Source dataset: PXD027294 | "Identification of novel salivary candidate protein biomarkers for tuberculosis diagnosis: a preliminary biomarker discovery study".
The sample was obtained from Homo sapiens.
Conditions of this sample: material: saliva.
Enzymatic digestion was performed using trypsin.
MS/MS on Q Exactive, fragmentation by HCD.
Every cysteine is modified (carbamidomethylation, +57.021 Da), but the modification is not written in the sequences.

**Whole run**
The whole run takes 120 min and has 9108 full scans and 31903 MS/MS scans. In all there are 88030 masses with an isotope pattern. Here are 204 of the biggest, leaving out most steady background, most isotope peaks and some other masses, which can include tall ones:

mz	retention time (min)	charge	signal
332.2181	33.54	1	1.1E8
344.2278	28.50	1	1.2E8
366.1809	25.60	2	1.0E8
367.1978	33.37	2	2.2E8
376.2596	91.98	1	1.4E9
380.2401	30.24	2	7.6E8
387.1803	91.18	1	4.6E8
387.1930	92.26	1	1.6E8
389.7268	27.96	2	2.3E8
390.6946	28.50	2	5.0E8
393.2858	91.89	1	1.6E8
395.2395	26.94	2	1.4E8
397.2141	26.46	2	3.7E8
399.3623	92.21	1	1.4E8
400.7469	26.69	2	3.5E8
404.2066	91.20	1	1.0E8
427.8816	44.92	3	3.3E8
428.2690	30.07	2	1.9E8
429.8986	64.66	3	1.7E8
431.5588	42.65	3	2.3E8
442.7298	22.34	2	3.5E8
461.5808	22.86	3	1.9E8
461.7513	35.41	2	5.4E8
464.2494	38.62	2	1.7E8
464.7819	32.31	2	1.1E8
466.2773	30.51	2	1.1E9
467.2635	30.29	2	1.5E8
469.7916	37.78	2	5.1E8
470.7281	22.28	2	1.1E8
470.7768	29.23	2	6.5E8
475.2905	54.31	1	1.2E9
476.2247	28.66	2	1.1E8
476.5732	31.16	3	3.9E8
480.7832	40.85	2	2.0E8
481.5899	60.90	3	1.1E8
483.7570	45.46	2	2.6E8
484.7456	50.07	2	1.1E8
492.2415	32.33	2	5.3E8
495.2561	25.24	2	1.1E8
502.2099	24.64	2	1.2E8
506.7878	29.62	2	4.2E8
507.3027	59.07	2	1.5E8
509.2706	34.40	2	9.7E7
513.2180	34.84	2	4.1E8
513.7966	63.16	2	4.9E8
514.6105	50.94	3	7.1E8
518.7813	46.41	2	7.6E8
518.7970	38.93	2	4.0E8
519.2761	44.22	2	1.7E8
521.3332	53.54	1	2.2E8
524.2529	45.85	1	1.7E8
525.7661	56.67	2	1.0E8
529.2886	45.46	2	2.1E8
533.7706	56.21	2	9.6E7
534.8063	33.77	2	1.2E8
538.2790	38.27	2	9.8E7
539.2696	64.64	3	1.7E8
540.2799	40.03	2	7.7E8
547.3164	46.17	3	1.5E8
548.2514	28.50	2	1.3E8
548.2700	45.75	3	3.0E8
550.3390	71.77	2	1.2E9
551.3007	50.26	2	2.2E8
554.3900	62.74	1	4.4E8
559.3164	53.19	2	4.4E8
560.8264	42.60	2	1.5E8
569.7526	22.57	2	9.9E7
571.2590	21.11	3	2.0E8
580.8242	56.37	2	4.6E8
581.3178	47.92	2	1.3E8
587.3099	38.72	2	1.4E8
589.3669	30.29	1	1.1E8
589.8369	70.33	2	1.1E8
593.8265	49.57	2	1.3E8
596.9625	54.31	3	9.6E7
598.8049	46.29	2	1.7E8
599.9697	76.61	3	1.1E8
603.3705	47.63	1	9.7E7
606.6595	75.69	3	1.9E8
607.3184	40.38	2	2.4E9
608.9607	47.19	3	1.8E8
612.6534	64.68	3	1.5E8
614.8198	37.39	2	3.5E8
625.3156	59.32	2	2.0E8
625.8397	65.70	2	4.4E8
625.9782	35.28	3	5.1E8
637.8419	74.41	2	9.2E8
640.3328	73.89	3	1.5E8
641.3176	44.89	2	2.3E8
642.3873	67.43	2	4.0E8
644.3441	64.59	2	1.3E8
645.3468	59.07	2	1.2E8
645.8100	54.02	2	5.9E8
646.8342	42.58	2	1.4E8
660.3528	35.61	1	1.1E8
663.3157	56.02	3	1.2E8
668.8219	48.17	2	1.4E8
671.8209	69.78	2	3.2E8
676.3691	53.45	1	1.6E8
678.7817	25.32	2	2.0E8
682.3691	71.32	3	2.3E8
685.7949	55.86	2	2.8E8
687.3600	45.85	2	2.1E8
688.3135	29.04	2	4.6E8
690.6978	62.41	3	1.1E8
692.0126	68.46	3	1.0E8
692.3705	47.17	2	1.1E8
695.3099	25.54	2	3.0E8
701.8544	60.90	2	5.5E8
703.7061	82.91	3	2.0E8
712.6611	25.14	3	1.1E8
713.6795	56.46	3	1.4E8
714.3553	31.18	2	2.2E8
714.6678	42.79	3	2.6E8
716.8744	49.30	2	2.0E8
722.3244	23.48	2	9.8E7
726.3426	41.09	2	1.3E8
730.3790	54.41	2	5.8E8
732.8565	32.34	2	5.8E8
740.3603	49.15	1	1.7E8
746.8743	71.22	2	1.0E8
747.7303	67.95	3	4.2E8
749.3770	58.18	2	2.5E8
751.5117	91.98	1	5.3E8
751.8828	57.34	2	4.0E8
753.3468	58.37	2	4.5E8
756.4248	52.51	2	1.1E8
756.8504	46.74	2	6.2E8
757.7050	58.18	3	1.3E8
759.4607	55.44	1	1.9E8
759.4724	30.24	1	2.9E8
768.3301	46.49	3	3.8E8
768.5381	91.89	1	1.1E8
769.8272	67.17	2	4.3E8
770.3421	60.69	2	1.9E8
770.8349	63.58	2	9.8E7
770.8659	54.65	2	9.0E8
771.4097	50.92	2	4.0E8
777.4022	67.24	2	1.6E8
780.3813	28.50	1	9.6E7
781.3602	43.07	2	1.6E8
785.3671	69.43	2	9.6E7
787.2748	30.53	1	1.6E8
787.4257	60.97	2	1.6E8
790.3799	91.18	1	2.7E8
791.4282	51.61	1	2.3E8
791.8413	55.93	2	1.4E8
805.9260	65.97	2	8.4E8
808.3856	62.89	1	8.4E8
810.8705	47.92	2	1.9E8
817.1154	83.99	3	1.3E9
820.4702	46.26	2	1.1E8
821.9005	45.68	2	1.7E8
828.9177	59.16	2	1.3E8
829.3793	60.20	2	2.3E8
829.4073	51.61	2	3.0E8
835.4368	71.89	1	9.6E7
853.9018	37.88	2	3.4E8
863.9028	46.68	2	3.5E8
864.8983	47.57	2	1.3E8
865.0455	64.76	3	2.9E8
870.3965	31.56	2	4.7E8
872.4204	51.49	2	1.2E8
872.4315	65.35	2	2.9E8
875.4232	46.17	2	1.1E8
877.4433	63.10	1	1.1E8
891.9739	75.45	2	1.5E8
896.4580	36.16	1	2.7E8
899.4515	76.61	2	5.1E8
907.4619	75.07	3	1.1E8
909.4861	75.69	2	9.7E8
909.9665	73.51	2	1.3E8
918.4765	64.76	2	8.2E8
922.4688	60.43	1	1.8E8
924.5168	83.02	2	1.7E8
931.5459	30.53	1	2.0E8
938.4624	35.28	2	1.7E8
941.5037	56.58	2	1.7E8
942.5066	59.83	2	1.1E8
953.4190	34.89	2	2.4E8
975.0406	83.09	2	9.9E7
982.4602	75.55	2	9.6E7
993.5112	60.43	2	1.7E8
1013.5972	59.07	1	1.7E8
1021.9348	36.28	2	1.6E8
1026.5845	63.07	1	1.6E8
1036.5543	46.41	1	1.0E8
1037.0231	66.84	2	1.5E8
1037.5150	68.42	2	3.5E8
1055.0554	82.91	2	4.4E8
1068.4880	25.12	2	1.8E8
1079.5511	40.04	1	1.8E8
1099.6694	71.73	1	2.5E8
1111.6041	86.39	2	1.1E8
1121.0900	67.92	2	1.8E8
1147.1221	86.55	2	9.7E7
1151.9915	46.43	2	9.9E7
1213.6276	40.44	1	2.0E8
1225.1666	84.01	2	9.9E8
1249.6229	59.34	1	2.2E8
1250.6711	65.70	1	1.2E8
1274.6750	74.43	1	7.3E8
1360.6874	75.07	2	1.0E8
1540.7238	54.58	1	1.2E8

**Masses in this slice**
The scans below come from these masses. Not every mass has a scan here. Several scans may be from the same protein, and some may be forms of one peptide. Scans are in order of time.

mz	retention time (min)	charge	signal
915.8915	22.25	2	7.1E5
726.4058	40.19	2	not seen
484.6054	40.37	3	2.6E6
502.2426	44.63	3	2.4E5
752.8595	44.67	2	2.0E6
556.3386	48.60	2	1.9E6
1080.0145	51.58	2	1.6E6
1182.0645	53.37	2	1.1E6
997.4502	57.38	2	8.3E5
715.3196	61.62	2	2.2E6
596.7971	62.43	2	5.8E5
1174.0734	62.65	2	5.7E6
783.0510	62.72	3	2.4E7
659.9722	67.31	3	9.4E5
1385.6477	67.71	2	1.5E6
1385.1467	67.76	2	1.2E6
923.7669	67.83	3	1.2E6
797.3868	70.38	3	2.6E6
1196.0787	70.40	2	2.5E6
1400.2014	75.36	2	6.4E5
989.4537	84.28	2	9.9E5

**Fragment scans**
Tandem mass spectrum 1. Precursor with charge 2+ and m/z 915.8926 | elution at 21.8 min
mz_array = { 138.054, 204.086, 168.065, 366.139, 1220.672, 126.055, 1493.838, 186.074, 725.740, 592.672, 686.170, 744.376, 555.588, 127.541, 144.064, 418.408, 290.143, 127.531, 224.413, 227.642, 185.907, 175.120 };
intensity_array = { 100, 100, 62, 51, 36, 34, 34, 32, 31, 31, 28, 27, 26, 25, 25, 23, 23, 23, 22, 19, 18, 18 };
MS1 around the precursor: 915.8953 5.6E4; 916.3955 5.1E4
Fragment matches: none made
Leading candidate: unassigned

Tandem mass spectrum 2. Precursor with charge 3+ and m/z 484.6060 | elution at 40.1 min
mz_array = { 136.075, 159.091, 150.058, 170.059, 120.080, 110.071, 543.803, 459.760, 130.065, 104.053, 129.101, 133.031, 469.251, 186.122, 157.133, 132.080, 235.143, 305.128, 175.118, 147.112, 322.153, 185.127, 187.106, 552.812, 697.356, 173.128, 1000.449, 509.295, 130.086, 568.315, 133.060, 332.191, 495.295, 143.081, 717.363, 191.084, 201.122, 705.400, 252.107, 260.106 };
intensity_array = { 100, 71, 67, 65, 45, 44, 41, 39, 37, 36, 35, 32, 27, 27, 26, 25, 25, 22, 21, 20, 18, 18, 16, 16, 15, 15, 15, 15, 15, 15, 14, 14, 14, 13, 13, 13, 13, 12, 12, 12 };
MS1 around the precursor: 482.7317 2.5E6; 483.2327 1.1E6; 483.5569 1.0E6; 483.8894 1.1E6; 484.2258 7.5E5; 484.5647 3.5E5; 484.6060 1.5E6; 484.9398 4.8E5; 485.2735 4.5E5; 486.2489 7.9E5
Fragment matches: 104.053 is immonium M, 110.071 is immonium H, 150.058 is y1, 157.133 is a2, 185.127 is b2, 459.760 is b9++, 509.295 is b10++, 543.803 is b11-H2O++, 552.812 is b11++, 705.400 is b7
Leading candidate: LAGKPTHVNVSVVM
Match confidence: highly likely
Other candidates: n/a
Protein: Isoform 1 of Immunoglobulin heavy constant alpha 1 (IGHA1, P01876-1)

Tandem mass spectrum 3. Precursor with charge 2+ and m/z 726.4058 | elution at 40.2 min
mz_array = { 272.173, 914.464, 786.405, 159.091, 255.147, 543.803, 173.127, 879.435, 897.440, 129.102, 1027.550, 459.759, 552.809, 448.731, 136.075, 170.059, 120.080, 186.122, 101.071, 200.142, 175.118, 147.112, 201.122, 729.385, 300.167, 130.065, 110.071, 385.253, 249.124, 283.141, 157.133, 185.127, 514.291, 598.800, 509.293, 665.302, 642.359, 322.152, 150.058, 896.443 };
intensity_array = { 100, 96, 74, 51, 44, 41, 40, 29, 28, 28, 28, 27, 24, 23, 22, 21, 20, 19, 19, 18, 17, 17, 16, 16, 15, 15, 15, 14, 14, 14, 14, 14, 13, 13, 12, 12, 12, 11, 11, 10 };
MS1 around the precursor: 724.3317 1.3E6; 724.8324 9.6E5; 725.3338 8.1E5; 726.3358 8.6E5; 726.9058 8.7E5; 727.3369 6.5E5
Same neutral mass as scan 2, in a different charge state and at about the same time. Recurring here: scan 2's b2, b9++, b10++, b11++ and y1.
Fragment matches: 110.071 is immonium H, 150.058 is y1, 157.133 is a2, 185.127 is b2, 249.124 is y2, 459.759 is b9++, 509.293 is b10++, 543.803 is b11-H2O++, 552.809 is b11++
Leading candidate: LAGKPTHVNVSVVM
Match confidence: more likely than not
Other candidates: n/a
Protein: Isoform 1 of Immunoglobulin heavy constant alpha 1 (IGHA1, P01876-1), if the peptide is right

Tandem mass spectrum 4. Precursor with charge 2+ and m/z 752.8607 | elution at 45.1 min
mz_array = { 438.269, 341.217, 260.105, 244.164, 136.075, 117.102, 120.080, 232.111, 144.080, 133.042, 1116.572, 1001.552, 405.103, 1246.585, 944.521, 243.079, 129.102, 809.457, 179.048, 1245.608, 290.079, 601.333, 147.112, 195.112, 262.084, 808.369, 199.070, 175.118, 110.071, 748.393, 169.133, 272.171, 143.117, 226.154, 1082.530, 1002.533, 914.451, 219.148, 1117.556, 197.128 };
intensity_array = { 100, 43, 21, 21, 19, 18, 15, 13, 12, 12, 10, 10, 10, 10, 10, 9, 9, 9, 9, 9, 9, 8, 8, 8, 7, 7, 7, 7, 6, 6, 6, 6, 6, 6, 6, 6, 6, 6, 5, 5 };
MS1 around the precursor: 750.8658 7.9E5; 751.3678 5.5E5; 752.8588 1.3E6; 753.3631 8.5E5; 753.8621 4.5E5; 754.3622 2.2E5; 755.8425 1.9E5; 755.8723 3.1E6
Fragment matches: 120.080 is immonium F, 129.102 is y1-H2O, 133.042 is immonium C(cam), 136.075 is immonium Y, 147.112 is y1, 169.133 is PV-CO internal, 195.112 is PP internal, 197.128 is PV internal, 226.154 is y2-H2O, 232.111 is a2, 244.164 is y2, 260.105 is b2, 262.084 is CE-CO internal, 290.079 is CE internal, 341.217 is y3, 405.103 is CED internal, 438.269 is y4, 601.333 is y5, 748.393 is y6, 944.521 is y8, 1116.572 is y10, 1245.608 is y11
Leading candidate: VCEDGPVFYPPPK
Match confidence: almost certain
Other candidates: n/a
Protein: Ribonuclease T2 (RNASET2, O00584)

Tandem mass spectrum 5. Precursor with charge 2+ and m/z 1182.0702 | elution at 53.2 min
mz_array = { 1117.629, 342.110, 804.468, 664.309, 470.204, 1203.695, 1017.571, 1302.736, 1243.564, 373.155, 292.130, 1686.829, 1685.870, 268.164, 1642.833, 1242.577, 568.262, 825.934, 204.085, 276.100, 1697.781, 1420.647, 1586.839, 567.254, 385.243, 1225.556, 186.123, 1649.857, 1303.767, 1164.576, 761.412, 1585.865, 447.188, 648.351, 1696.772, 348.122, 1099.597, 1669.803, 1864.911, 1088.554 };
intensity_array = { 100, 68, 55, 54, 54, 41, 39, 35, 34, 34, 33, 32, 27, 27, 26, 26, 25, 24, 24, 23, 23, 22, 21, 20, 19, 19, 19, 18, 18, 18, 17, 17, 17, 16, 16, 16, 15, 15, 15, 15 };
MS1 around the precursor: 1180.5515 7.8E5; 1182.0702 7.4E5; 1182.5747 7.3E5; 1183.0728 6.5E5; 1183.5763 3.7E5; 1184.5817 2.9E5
Fragment matches: 342.110 is y2, 348.122 is M[Oxidation]AE internal, 385.243 is VSVV internal, 447.188 is VM[Oxidation]AE internal, 804.468 is b8, 1017.571 is b10, 1203.695 is b12, 1302.736 is b13, 1585.865 is b16-CH4SO, 1649.857 is b16
Leading candidate: LAGKPTHVNVSVVM[Oxidation]AEVDGTCY
Match confidence: highly likely
Other candidates: n/a
Protein: Isoform 1 of Immunoglobulin heavy constant alpha 1 (IGHA1, P01876-1)

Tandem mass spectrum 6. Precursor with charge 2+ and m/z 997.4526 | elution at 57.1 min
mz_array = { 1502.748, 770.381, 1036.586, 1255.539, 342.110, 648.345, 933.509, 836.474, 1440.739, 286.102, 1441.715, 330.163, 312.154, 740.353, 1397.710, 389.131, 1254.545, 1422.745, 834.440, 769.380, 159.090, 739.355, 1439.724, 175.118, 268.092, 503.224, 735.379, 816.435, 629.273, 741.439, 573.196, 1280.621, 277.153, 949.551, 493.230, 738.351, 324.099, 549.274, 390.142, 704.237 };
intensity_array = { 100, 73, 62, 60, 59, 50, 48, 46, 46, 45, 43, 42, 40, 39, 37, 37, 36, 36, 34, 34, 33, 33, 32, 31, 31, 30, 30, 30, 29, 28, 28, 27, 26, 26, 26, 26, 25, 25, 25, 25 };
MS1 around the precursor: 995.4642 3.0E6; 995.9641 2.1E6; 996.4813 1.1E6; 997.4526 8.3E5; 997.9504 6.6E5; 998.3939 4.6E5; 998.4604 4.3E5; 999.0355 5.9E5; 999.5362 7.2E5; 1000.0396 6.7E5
Against scan 5, this peptide measures about 369.24 Da lighter. Recurring here: that scan's y2. Moved by the same mass: scan 5's b10 to 648.345 (b6 here), b12 to 834.440 (b8 here), b13 to 933.509 (b9 here), b16 to 1280.621 (b12 here).
Fragment matches: 324.099 is y2-H2O, 342.110 is y2, 549.274 is b5, 648.345 is b6, 735.379 is b7, 739.355 is b14-NH3++, 816.435 is b8-H2O, 834.440 is b8, 933.509 is b9, 1280.621 is b12
Leading candidate: PTHVNVSVVM[Oxidation]AEVDGTCY
Match confidence: highly likely
Other candidates: n/a
Protein: Isoform 1 of Immunoglobulin heavy constant alpha 1 (IGHA1, P01876-1)

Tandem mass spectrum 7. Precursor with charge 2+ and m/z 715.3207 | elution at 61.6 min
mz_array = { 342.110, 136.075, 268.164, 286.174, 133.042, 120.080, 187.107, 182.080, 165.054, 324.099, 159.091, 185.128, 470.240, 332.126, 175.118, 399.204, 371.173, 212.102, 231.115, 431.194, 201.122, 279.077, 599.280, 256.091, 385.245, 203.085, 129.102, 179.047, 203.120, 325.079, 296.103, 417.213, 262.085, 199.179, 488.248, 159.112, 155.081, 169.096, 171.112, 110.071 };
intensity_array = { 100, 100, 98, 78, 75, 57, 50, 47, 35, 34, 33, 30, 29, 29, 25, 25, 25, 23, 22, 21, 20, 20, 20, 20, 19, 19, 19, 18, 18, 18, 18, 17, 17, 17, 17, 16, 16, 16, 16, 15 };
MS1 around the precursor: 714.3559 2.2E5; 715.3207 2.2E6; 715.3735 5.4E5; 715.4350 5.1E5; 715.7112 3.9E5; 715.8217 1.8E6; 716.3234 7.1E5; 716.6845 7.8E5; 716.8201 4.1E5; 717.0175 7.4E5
Fragment matches: 133.042 is immonium C(cam), 136.075 is immonium Y, 159.112 is a2, 169.096 is b2-H2O, 182.080 is y1, 187.107 is b2, 203.085 is MA internal, 203.120 is VM-CO internal, 231.115 is VM internal, 262.085 is TC internal, 268.164 is b3-H2O, 286.174 is b3, 324.099 is y2-H2O, 332.126 is MAE internal, 342.110 is y2, 385.245 is b4, 417.213 is SVVM internal, 431.194 is VMAE internal
Leading candidate: VSVVMAEVDGTCY
Match confidence: highly likely
Other candidates: n/a
Protein: Isoform 1 of Immunoglobulin heavy constant alpha 1 (IGHA1, P01876-1)

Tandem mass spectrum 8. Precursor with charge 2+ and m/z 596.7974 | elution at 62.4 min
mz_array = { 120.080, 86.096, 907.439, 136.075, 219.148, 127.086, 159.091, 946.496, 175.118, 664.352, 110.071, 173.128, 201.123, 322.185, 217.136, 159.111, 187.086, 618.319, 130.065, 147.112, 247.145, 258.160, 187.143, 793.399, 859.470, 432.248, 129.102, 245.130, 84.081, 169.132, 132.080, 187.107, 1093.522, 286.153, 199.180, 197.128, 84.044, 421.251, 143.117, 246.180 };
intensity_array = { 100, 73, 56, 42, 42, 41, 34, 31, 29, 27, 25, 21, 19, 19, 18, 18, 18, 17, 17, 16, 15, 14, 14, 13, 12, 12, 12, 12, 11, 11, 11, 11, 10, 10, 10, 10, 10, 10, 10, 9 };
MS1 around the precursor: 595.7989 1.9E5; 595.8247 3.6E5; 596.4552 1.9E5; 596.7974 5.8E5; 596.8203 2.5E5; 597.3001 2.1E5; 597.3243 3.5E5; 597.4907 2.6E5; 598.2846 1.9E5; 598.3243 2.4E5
Fragment matches: 84.044 is immonium E-H2O, 120.080 is immonium F, 159.091 is immonium W, 175.118 is y1, 258.160 is a2, 286.153 is b2, 421.251 is y3, 664.352 is y5, 793.399 is y6, 907.439 is y7, 1093.522 is y8
Leading candidate: VWNEGWFVR
Match confidence: almost certain
Other candidates: n/a
Protein: Protein-glutamine gamma-glutamyltransferase E (TGM3, Q08188)

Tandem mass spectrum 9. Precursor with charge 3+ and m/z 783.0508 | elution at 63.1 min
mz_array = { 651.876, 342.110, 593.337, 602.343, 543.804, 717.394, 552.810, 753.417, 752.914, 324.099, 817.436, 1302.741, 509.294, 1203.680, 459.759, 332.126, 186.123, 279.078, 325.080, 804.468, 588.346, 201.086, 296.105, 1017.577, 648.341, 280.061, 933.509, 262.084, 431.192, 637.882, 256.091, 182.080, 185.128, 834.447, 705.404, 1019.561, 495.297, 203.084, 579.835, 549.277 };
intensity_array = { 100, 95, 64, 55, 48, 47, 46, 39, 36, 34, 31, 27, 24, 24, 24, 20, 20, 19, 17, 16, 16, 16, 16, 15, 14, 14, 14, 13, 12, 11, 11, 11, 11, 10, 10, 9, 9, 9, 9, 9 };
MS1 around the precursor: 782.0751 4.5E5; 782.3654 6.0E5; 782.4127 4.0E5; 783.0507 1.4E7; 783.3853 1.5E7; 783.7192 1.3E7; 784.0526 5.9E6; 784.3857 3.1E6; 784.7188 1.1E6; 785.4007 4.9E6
Relative to scan 5, the neutral mass is about 16.00 Da lighter. The peaks in common include that scan's b8, b10, b12, b13 and y2.
Fragment matches: 182.080 is y1, 185.128 is b2, 186.123 is GK internal, 201.086 is AE internal, 203.084 is MA internal, 262.084 is TC internal, 324.099 is y2-H2O, 332.126 is MAE internal, 342.110 is y2, 431.192 is VMAE internal, 459.759 is b9++, 509.294 is b10++, 543.804 is b11-H2O++, 549.277 is PTHVN internal, 552.810 is b11++, 593.337 is b12-H2O++, 602.343 is b12++, 648.341 is PTHVNV internal, 651.876 is b13++, 705.404 is b7, 717.394 is b14++, 752.914 is b15++, 753.417 is b15++ M+1, 804.468 is b8, 817.436 is b16++, 1017.577 is b10, 1203.680 is b12, 1302.741 is b13
Leading candidate: LAGKPTHVNVSVVMAEVDGTCY
Match confidence: almost certain
Other candidates: n/a
Protein: Isoform 1 of Immunoglobulin heavy constant alpha 1 (IGHA1, P01876-1)

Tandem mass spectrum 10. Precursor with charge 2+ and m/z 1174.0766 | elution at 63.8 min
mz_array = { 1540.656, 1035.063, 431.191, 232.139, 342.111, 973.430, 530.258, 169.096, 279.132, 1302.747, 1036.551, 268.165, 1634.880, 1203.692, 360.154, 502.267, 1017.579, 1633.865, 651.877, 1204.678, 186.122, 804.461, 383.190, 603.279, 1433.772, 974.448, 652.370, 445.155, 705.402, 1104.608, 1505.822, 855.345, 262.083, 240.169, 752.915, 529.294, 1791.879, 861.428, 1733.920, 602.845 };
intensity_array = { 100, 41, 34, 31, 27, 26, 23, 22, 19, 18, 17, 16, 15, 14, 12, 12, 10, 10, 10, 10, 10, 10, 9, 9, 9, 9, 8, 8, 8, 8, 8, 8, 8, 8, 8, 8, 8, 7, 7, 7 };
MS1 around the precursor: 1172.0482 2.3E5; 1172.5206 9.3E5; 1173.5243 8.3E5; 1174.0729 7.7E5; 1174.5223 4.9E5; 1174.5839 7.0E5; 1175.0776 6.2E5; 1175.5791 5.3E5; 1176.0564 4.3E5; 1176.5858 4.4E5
The same neutral mass as scan 9, at another charge. The peaks in common include that scan's b7, b10, b13, b13++, b15++ and y2.
Fragment matches: 342.111 is y2, 431.191 is VMAE internal, 651.877 is b13++, 705.402 is b7, 752.915 is b15++, 1017.579 is b10, 1104.608 is b11, 1302.747 is b13, 1633.865 is b16, 1634.880 is b16 M+1
Leading candidate: LAGKPTHVNVSVVMAEVDGTCY
Match confidence: highly likely
Other candidates: n/a
Protein: Isoform 1 of Immunoglobulin heavy constant alpha 1 (IGHA1, P01876-1)

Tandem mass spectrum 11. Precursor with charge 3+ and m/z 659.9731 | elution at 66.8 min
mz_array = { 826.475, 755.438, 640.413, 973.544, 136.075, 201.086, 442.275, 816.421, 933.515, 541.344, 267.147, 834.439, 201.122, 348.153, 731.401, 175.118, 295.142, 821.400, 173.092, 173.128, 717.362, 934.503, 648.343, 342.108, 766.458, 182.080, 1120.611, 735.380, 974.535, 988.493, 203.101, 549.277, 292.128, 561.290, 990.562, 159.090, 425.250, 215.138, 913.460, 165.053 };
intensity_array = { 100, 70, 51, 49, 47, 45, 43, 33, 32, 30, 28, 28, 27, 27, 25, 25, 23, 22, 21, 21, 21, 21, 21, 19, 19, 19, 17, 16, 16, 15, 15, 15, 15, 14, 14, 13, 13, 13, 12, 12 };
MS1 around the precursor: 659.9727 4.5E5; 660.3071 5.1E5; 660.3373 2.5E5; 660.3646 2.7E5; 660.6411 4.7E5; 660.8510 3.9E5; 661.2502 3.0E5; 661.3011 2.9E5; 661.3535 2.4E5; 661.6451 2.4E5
Compared with scan 6, this peptide measures about 15.99 Da lighter. Shared peaks include that scan's b5, b6, b7, b8, b9 and y2.
Fragment matches: 136.075 is immonium Y, 182.080 is y1, 342.108 is y2, 549.277 is b5, 648.343 is b6, 717.362 is b7-H2O, 735.380 is b7, 816.421 is b8-H2O, 834.439 is b8, 933.515 is b9
Leading candidate: PTHVNVSVVMAEVDGTCY
Match confidence: highly likely
Other candidates: n/a
Protein: Isoform 1 of Immunoglobulin heavy constant alpha 1 (IGHA1, P01876-1)

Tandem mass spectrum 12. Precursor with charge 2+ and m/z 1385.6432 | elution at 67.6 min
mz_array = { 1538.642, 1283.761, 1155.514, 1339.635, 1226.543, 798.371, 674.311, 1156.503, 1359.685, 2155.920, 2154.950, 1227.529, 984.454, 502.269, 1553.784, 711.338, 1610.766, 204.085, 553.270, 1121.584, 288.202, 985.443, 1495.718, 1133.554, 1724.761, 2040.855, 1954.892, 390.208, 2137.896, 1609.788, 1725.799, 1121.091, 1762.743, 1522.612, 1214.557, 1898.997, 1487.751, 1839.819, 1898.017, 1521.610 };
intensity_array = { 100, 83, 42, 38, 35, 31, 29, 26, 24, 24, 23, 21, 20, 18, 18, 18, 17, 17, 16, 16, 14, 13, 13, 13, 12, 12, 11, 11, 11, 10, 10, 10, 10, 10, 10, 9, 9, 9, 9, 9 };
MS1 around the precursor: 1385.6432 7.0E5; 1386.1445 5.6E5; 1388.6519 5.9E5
Fragment matches: 390.208 is y4, 502.269 is b5, 553.270 is y5, 711.338 is y7, 798.371 is y8, 984.454 is y9, 1155.514 is y11, 1226.543 is y12, 1227.529 is y24-NH3++, 1339.635 is y13, 1495.718 is y15, 1610.766 is y16, 1725.799 is y17, 2137.896 is y21-H2O, 2155.920 is y21
Leading candidate: VLSAMINSNDDN[Deamidated]GVLAGNWSGTYTGGR
Match confidence: about even
Other candidates: VLSAMINSN[Deamidated]DDNGVLAGNWSGTYTGGR (less likely); VLSAMINSNDDNGVLAGNWSGTYTGGR via the M+1 peak (less likely); VLSAMIN[Deamidated]SNDDNGVLAGNWSGTYTGGR (less likely)
Protein: Protein-glutamine gamma-glutamyltransferase E (TGM3, Q08188)

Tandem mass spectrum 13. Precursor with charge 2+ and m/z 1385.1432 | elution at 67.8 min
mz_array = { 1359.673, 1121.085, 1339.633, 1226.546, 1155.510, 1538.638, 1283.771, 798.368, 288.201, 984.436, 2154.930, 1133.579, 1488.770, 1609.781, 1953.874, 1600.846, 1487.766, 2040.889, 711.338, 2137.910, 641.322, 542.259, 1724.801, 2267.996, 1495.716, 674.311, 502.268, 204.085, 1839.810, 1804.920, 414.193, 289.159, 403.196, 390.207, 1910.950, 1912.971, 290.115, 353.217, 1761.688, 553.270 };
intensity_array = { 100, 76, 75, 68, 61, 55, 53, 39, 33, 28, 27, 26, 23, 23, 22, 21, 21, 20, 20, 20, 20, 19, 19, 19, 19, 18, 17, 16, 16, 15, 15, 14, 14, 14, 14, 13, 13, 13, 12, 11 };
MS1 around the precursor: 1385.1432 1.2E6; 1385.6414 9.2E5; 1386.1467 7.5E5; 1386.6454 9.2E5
Fragment matches: 289.159 is y3, 290.115 is SAM internal, 353.217 is b4-H2O, 390.207 is y4, 403.196 is LSAM internal, 502.268 is b5, 553.270 is y5, 711.338 is y7, 798.368 is y8, 984.436 is y9, 1155.510 is y11, 1226.546 is y12, 1339.633 is y13, 1495.716 is y15, 1609.781 is y16, 1724.801 is y17, 1839.810 is y18, 1953.874 is y19, 2040.889 is y20, 2137.910 is y21-NH3, 2154.930 is y21, 2267.996 is y22
Leading candidate: VLSAMINSNDDNGVLAGNWSGTYTGGR
Match confidence: almost certain
Other candidates: n/a
Protein: Protein-glutamine gamma-glutamyltransferase E (TGM3, Q08188)

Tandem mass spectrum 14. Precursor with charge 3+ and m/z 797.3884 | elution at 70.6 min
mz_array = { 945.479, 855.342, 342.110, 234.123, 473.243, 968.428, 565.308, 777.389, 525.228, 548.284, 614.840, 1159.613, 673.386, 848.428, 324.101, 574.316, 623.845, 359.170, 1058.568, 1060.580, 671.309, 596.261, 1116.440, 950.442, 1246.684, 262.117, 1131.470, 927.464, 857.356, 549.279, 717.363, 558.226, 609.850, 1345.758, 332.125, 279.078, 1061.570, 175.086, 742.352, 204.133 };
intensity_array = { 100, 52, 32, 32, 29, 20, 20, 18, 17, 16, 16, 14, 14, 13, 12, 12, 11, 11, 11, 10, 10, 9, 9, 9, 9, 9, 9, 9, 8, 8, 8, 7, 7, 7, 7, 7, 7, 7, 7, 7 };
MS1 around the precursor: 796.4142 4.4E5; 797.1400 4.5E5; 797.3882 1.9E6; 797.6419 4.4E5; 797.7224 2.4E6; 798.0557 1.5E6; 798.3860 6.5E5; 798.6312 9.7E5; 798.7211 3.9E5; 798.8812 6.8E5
Fragment matches: 324.101 is y2-H2O, 332.125 is MAE internal, 342.110 is y2, 549.279 is PTHVN internal, 565.308 is b11-H2O++, 574.316 is b11++, 614.840 is b12-H2O++, 623.845 is b12++, 673.386 is b13++, 1060.580 is b10, 1246.684 is b12, 1345.758 is b13
Leading candidate: LAGK[Carbamyl]PTHVNVSVVMAEVDGTCY
Match confidence: less likely
Other candidates: [Carbamyl]-LAGKPTHVNVSVVMAEVDGTCY (less likely)
The doubt is over which residue is modified.
Protein: Isoform 1 of Immunoglobulin heavy constant alpha 1 (IGHA1, P01876-1), if the peptide is right

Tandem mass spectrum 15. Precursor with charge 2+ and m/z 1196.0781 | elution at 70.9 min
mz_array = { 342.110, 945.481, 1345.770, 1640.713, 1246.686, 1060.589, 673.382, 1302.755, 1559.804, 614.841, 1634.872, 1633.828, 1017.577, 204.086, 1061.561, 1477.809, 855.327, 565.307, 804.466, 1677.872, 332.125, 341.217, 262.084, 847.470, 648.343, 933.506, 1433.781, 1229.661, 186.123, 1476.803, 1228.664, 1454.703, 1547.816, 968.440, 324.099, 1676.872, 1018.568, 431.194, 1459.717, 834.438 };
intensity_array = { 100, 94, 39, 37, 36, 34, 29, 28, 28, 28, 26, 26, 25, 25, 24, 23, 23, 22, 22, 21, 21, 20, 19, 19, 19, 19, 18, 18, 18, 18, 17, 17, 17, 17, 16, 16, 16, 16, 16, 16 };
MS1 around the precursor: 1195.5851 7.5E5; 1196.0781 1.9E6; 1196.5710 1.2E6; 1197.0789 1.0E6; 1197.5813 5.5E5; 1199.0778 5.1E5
Fragment matches: 324.099 is y2-H2O, 342.110 is y2, 804.466 is b8, 1017.577 is b10, 1302.755 is b13
Leading candidate: LAGKPTHVNVSVVM[Oxidation]AEVDGT[Formyl]CY
Match confidence: less likely
Other candidates: LAGKPTHVNVS[Formyl]VVM[Oxidation]AEVDGTCY (less likely)
The doubt is over which residue is modified.
Protein: Isoform 1 of Immunoglobulin heavy constant alpha 1 (IGHA1, P01876-1), if the peptide is right

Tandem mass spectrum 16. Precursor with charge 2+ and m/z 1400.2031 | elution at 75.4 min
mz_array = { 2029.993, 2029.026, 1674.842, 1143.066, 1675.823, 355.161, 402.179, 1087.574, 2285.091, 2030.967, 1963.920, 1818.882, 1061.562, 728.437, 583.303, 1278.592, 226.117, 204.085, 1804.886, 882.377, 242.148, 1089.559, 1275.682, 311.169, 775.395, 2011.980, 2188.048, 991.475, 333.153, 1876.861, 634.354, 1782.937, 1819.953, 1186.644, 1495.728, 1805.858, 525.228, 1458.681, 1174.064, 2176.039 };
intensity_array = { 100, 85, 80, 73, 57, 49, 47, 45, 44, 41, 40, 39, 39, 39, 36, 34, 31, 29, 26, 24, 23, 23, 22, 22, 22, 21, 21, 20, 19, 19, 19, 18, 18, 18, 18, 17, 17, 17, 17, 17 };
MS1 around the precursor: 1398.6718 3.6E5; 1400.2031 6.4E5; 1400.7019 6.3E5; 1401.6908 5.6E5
Fragment matches: 242.148 is b2, 402.179 is b3, 525.228 is PPSQD internal, 634.354 is y5, 1061.562 is y9, 1143.066 is y20++, 1275.682 is y11, 2188.048 is y19, 2285.091 is y20
Leading candidate: IQCLPPSQDEEVQTIGQIELCLTK
Match confidence: highly likely
Other candidates: n/a
Protein: Ribonuclease T2 (RNASET2, O00584)

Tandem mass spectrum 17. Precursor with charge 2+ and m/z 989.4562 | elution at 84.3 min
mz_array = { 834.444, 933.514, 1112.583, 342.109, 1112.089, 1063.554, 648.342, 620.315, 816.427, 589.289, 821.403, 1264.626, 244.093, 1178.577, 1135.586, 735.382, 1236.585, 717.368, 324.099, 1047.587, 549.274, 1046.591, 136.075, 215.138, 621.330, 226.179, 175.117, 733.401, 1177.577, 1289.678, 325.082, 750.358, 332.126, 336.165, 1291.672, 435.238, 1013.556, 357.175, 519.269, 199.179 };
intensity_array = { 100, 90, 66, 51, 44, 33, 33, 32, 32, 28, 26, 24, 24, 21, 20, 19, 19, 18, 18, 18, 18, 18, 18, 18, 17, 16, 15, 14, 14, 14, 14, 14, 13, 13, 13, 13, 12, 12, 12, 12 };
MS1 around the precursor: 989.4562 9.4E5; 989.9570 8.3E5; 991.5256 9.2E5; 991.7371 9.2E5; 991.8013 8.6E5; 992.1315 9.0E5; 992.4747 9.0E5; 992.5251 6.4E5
Same neutral mass as scan 11, in a different charge state, but 18 min later. Recurring here: that scan's b5, b6, b7, b8, b9 and y2.
Fragment matches: 136.075 is immonium Y, 324.099 is y2-H2O, 332.126 is MAE internal, 336.165 is b3, 342.109 is y2, 435.238 is b4, 549.274 is b5, 648.342 is b6, 717.368 is b7-H2O, 735.382 is b7, 816.427 is b8-H2O, 834.444 is b8, 933.514 is b9, 1135.586 is b11, 1264.626 is b12
Leading candidate: PTHVNVSVVMAEVDGTCY
Match confidence: almost certain
Other candidates: n/a
Protein: Isoform 1 of Immunoglobulin heavy constant alpha 1 (IGHA1, P01876-1)

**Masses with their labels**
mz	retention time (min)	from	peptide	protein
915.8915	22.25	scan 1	unknown	-
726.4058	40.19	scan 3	LAGKPTHVNVSVVM (uncertain)	IGHA1, if the peptide is right
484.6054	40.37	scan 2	LAGKPTHVNVSVVM	IGHA1
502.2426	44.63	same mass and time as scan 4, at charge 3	VCEDGPVFYPPPK	RNASET2
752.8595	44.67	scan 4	VCEDGPVFYPPPK	RNASET2
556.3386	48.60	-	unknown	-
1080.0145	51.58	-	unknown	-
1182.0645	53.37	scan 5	LAGKPTHVNVSVVM[Oxidation]AEVDGTCY	IGHA1
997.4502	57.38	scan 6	PTHVNVSVVM[Oxidation]AEVDGTCY	IGHA1
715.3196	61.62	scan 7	VSVVMAEVDGTCY	IGHA1
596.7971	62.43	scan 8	VWNEGWFVR	TGM3
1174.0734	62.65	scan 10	LAGKPTHVNVSVVMAEVDGTCY	IGHA1
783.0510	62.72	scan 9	LAGKPTHVNVSVVMAEVDGTCY	IGHA1
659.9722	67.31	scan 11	PTHVNVSVVMAEVDGTCY	IGHA1
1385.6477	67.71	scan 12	VLSAMINSNDDN[Deamidated]GVLAGNWSGTYTGGR (modification uncertain)	TGM3
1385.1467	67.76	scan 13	VLSAMINSNDDNGVLAGNWSGTYTGGR	TGM3
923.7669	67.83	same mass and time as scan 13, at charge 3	VLSAMINSNDDNGVLAGNWSGTYTGGR	TGM3
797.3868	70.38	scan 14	LAGK[Carbamyl]PTHVNVSVVMAEVDGTCY (only a guess)	IGHA1, if the peptide is right
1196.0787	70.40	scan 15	LAGKPTHVNVSVVM[Oxidation]AEVDGT[Formyl]CY (only a guess)	IGHA1, if the peptide is right
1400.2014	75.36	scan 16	IQCLPPSQDEEVQTIGQIELCLTK	RNASET2
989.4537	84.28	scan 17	PTHVNVSVVMAEVDGTCY	IGHA1

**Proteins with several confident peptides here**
- Scans 2, 5, 6, 7, 9, 10, 11 and 17: 4 peptides of Isoform 1 of Immunoglobulin heavy constant alpha 1 (IGHA1, P01876-1). These scans cover residues 332-353 of its 353 residues. Scans 3, 14 and 15 may belong here too.
- Scans 4 and 16: 2 peptides of Ribonuclease T2 (RNASET2, O00584). These scans cover residues 182-205 and 240-252 of its 256 residues.
- Scans 8, 12 and 13: 2 peptides of Protein-glutamine gamma-glutamyltransferase E (TGM3, Q08188). These scans cover residues 219-245 and 332-340 of its 693 residues.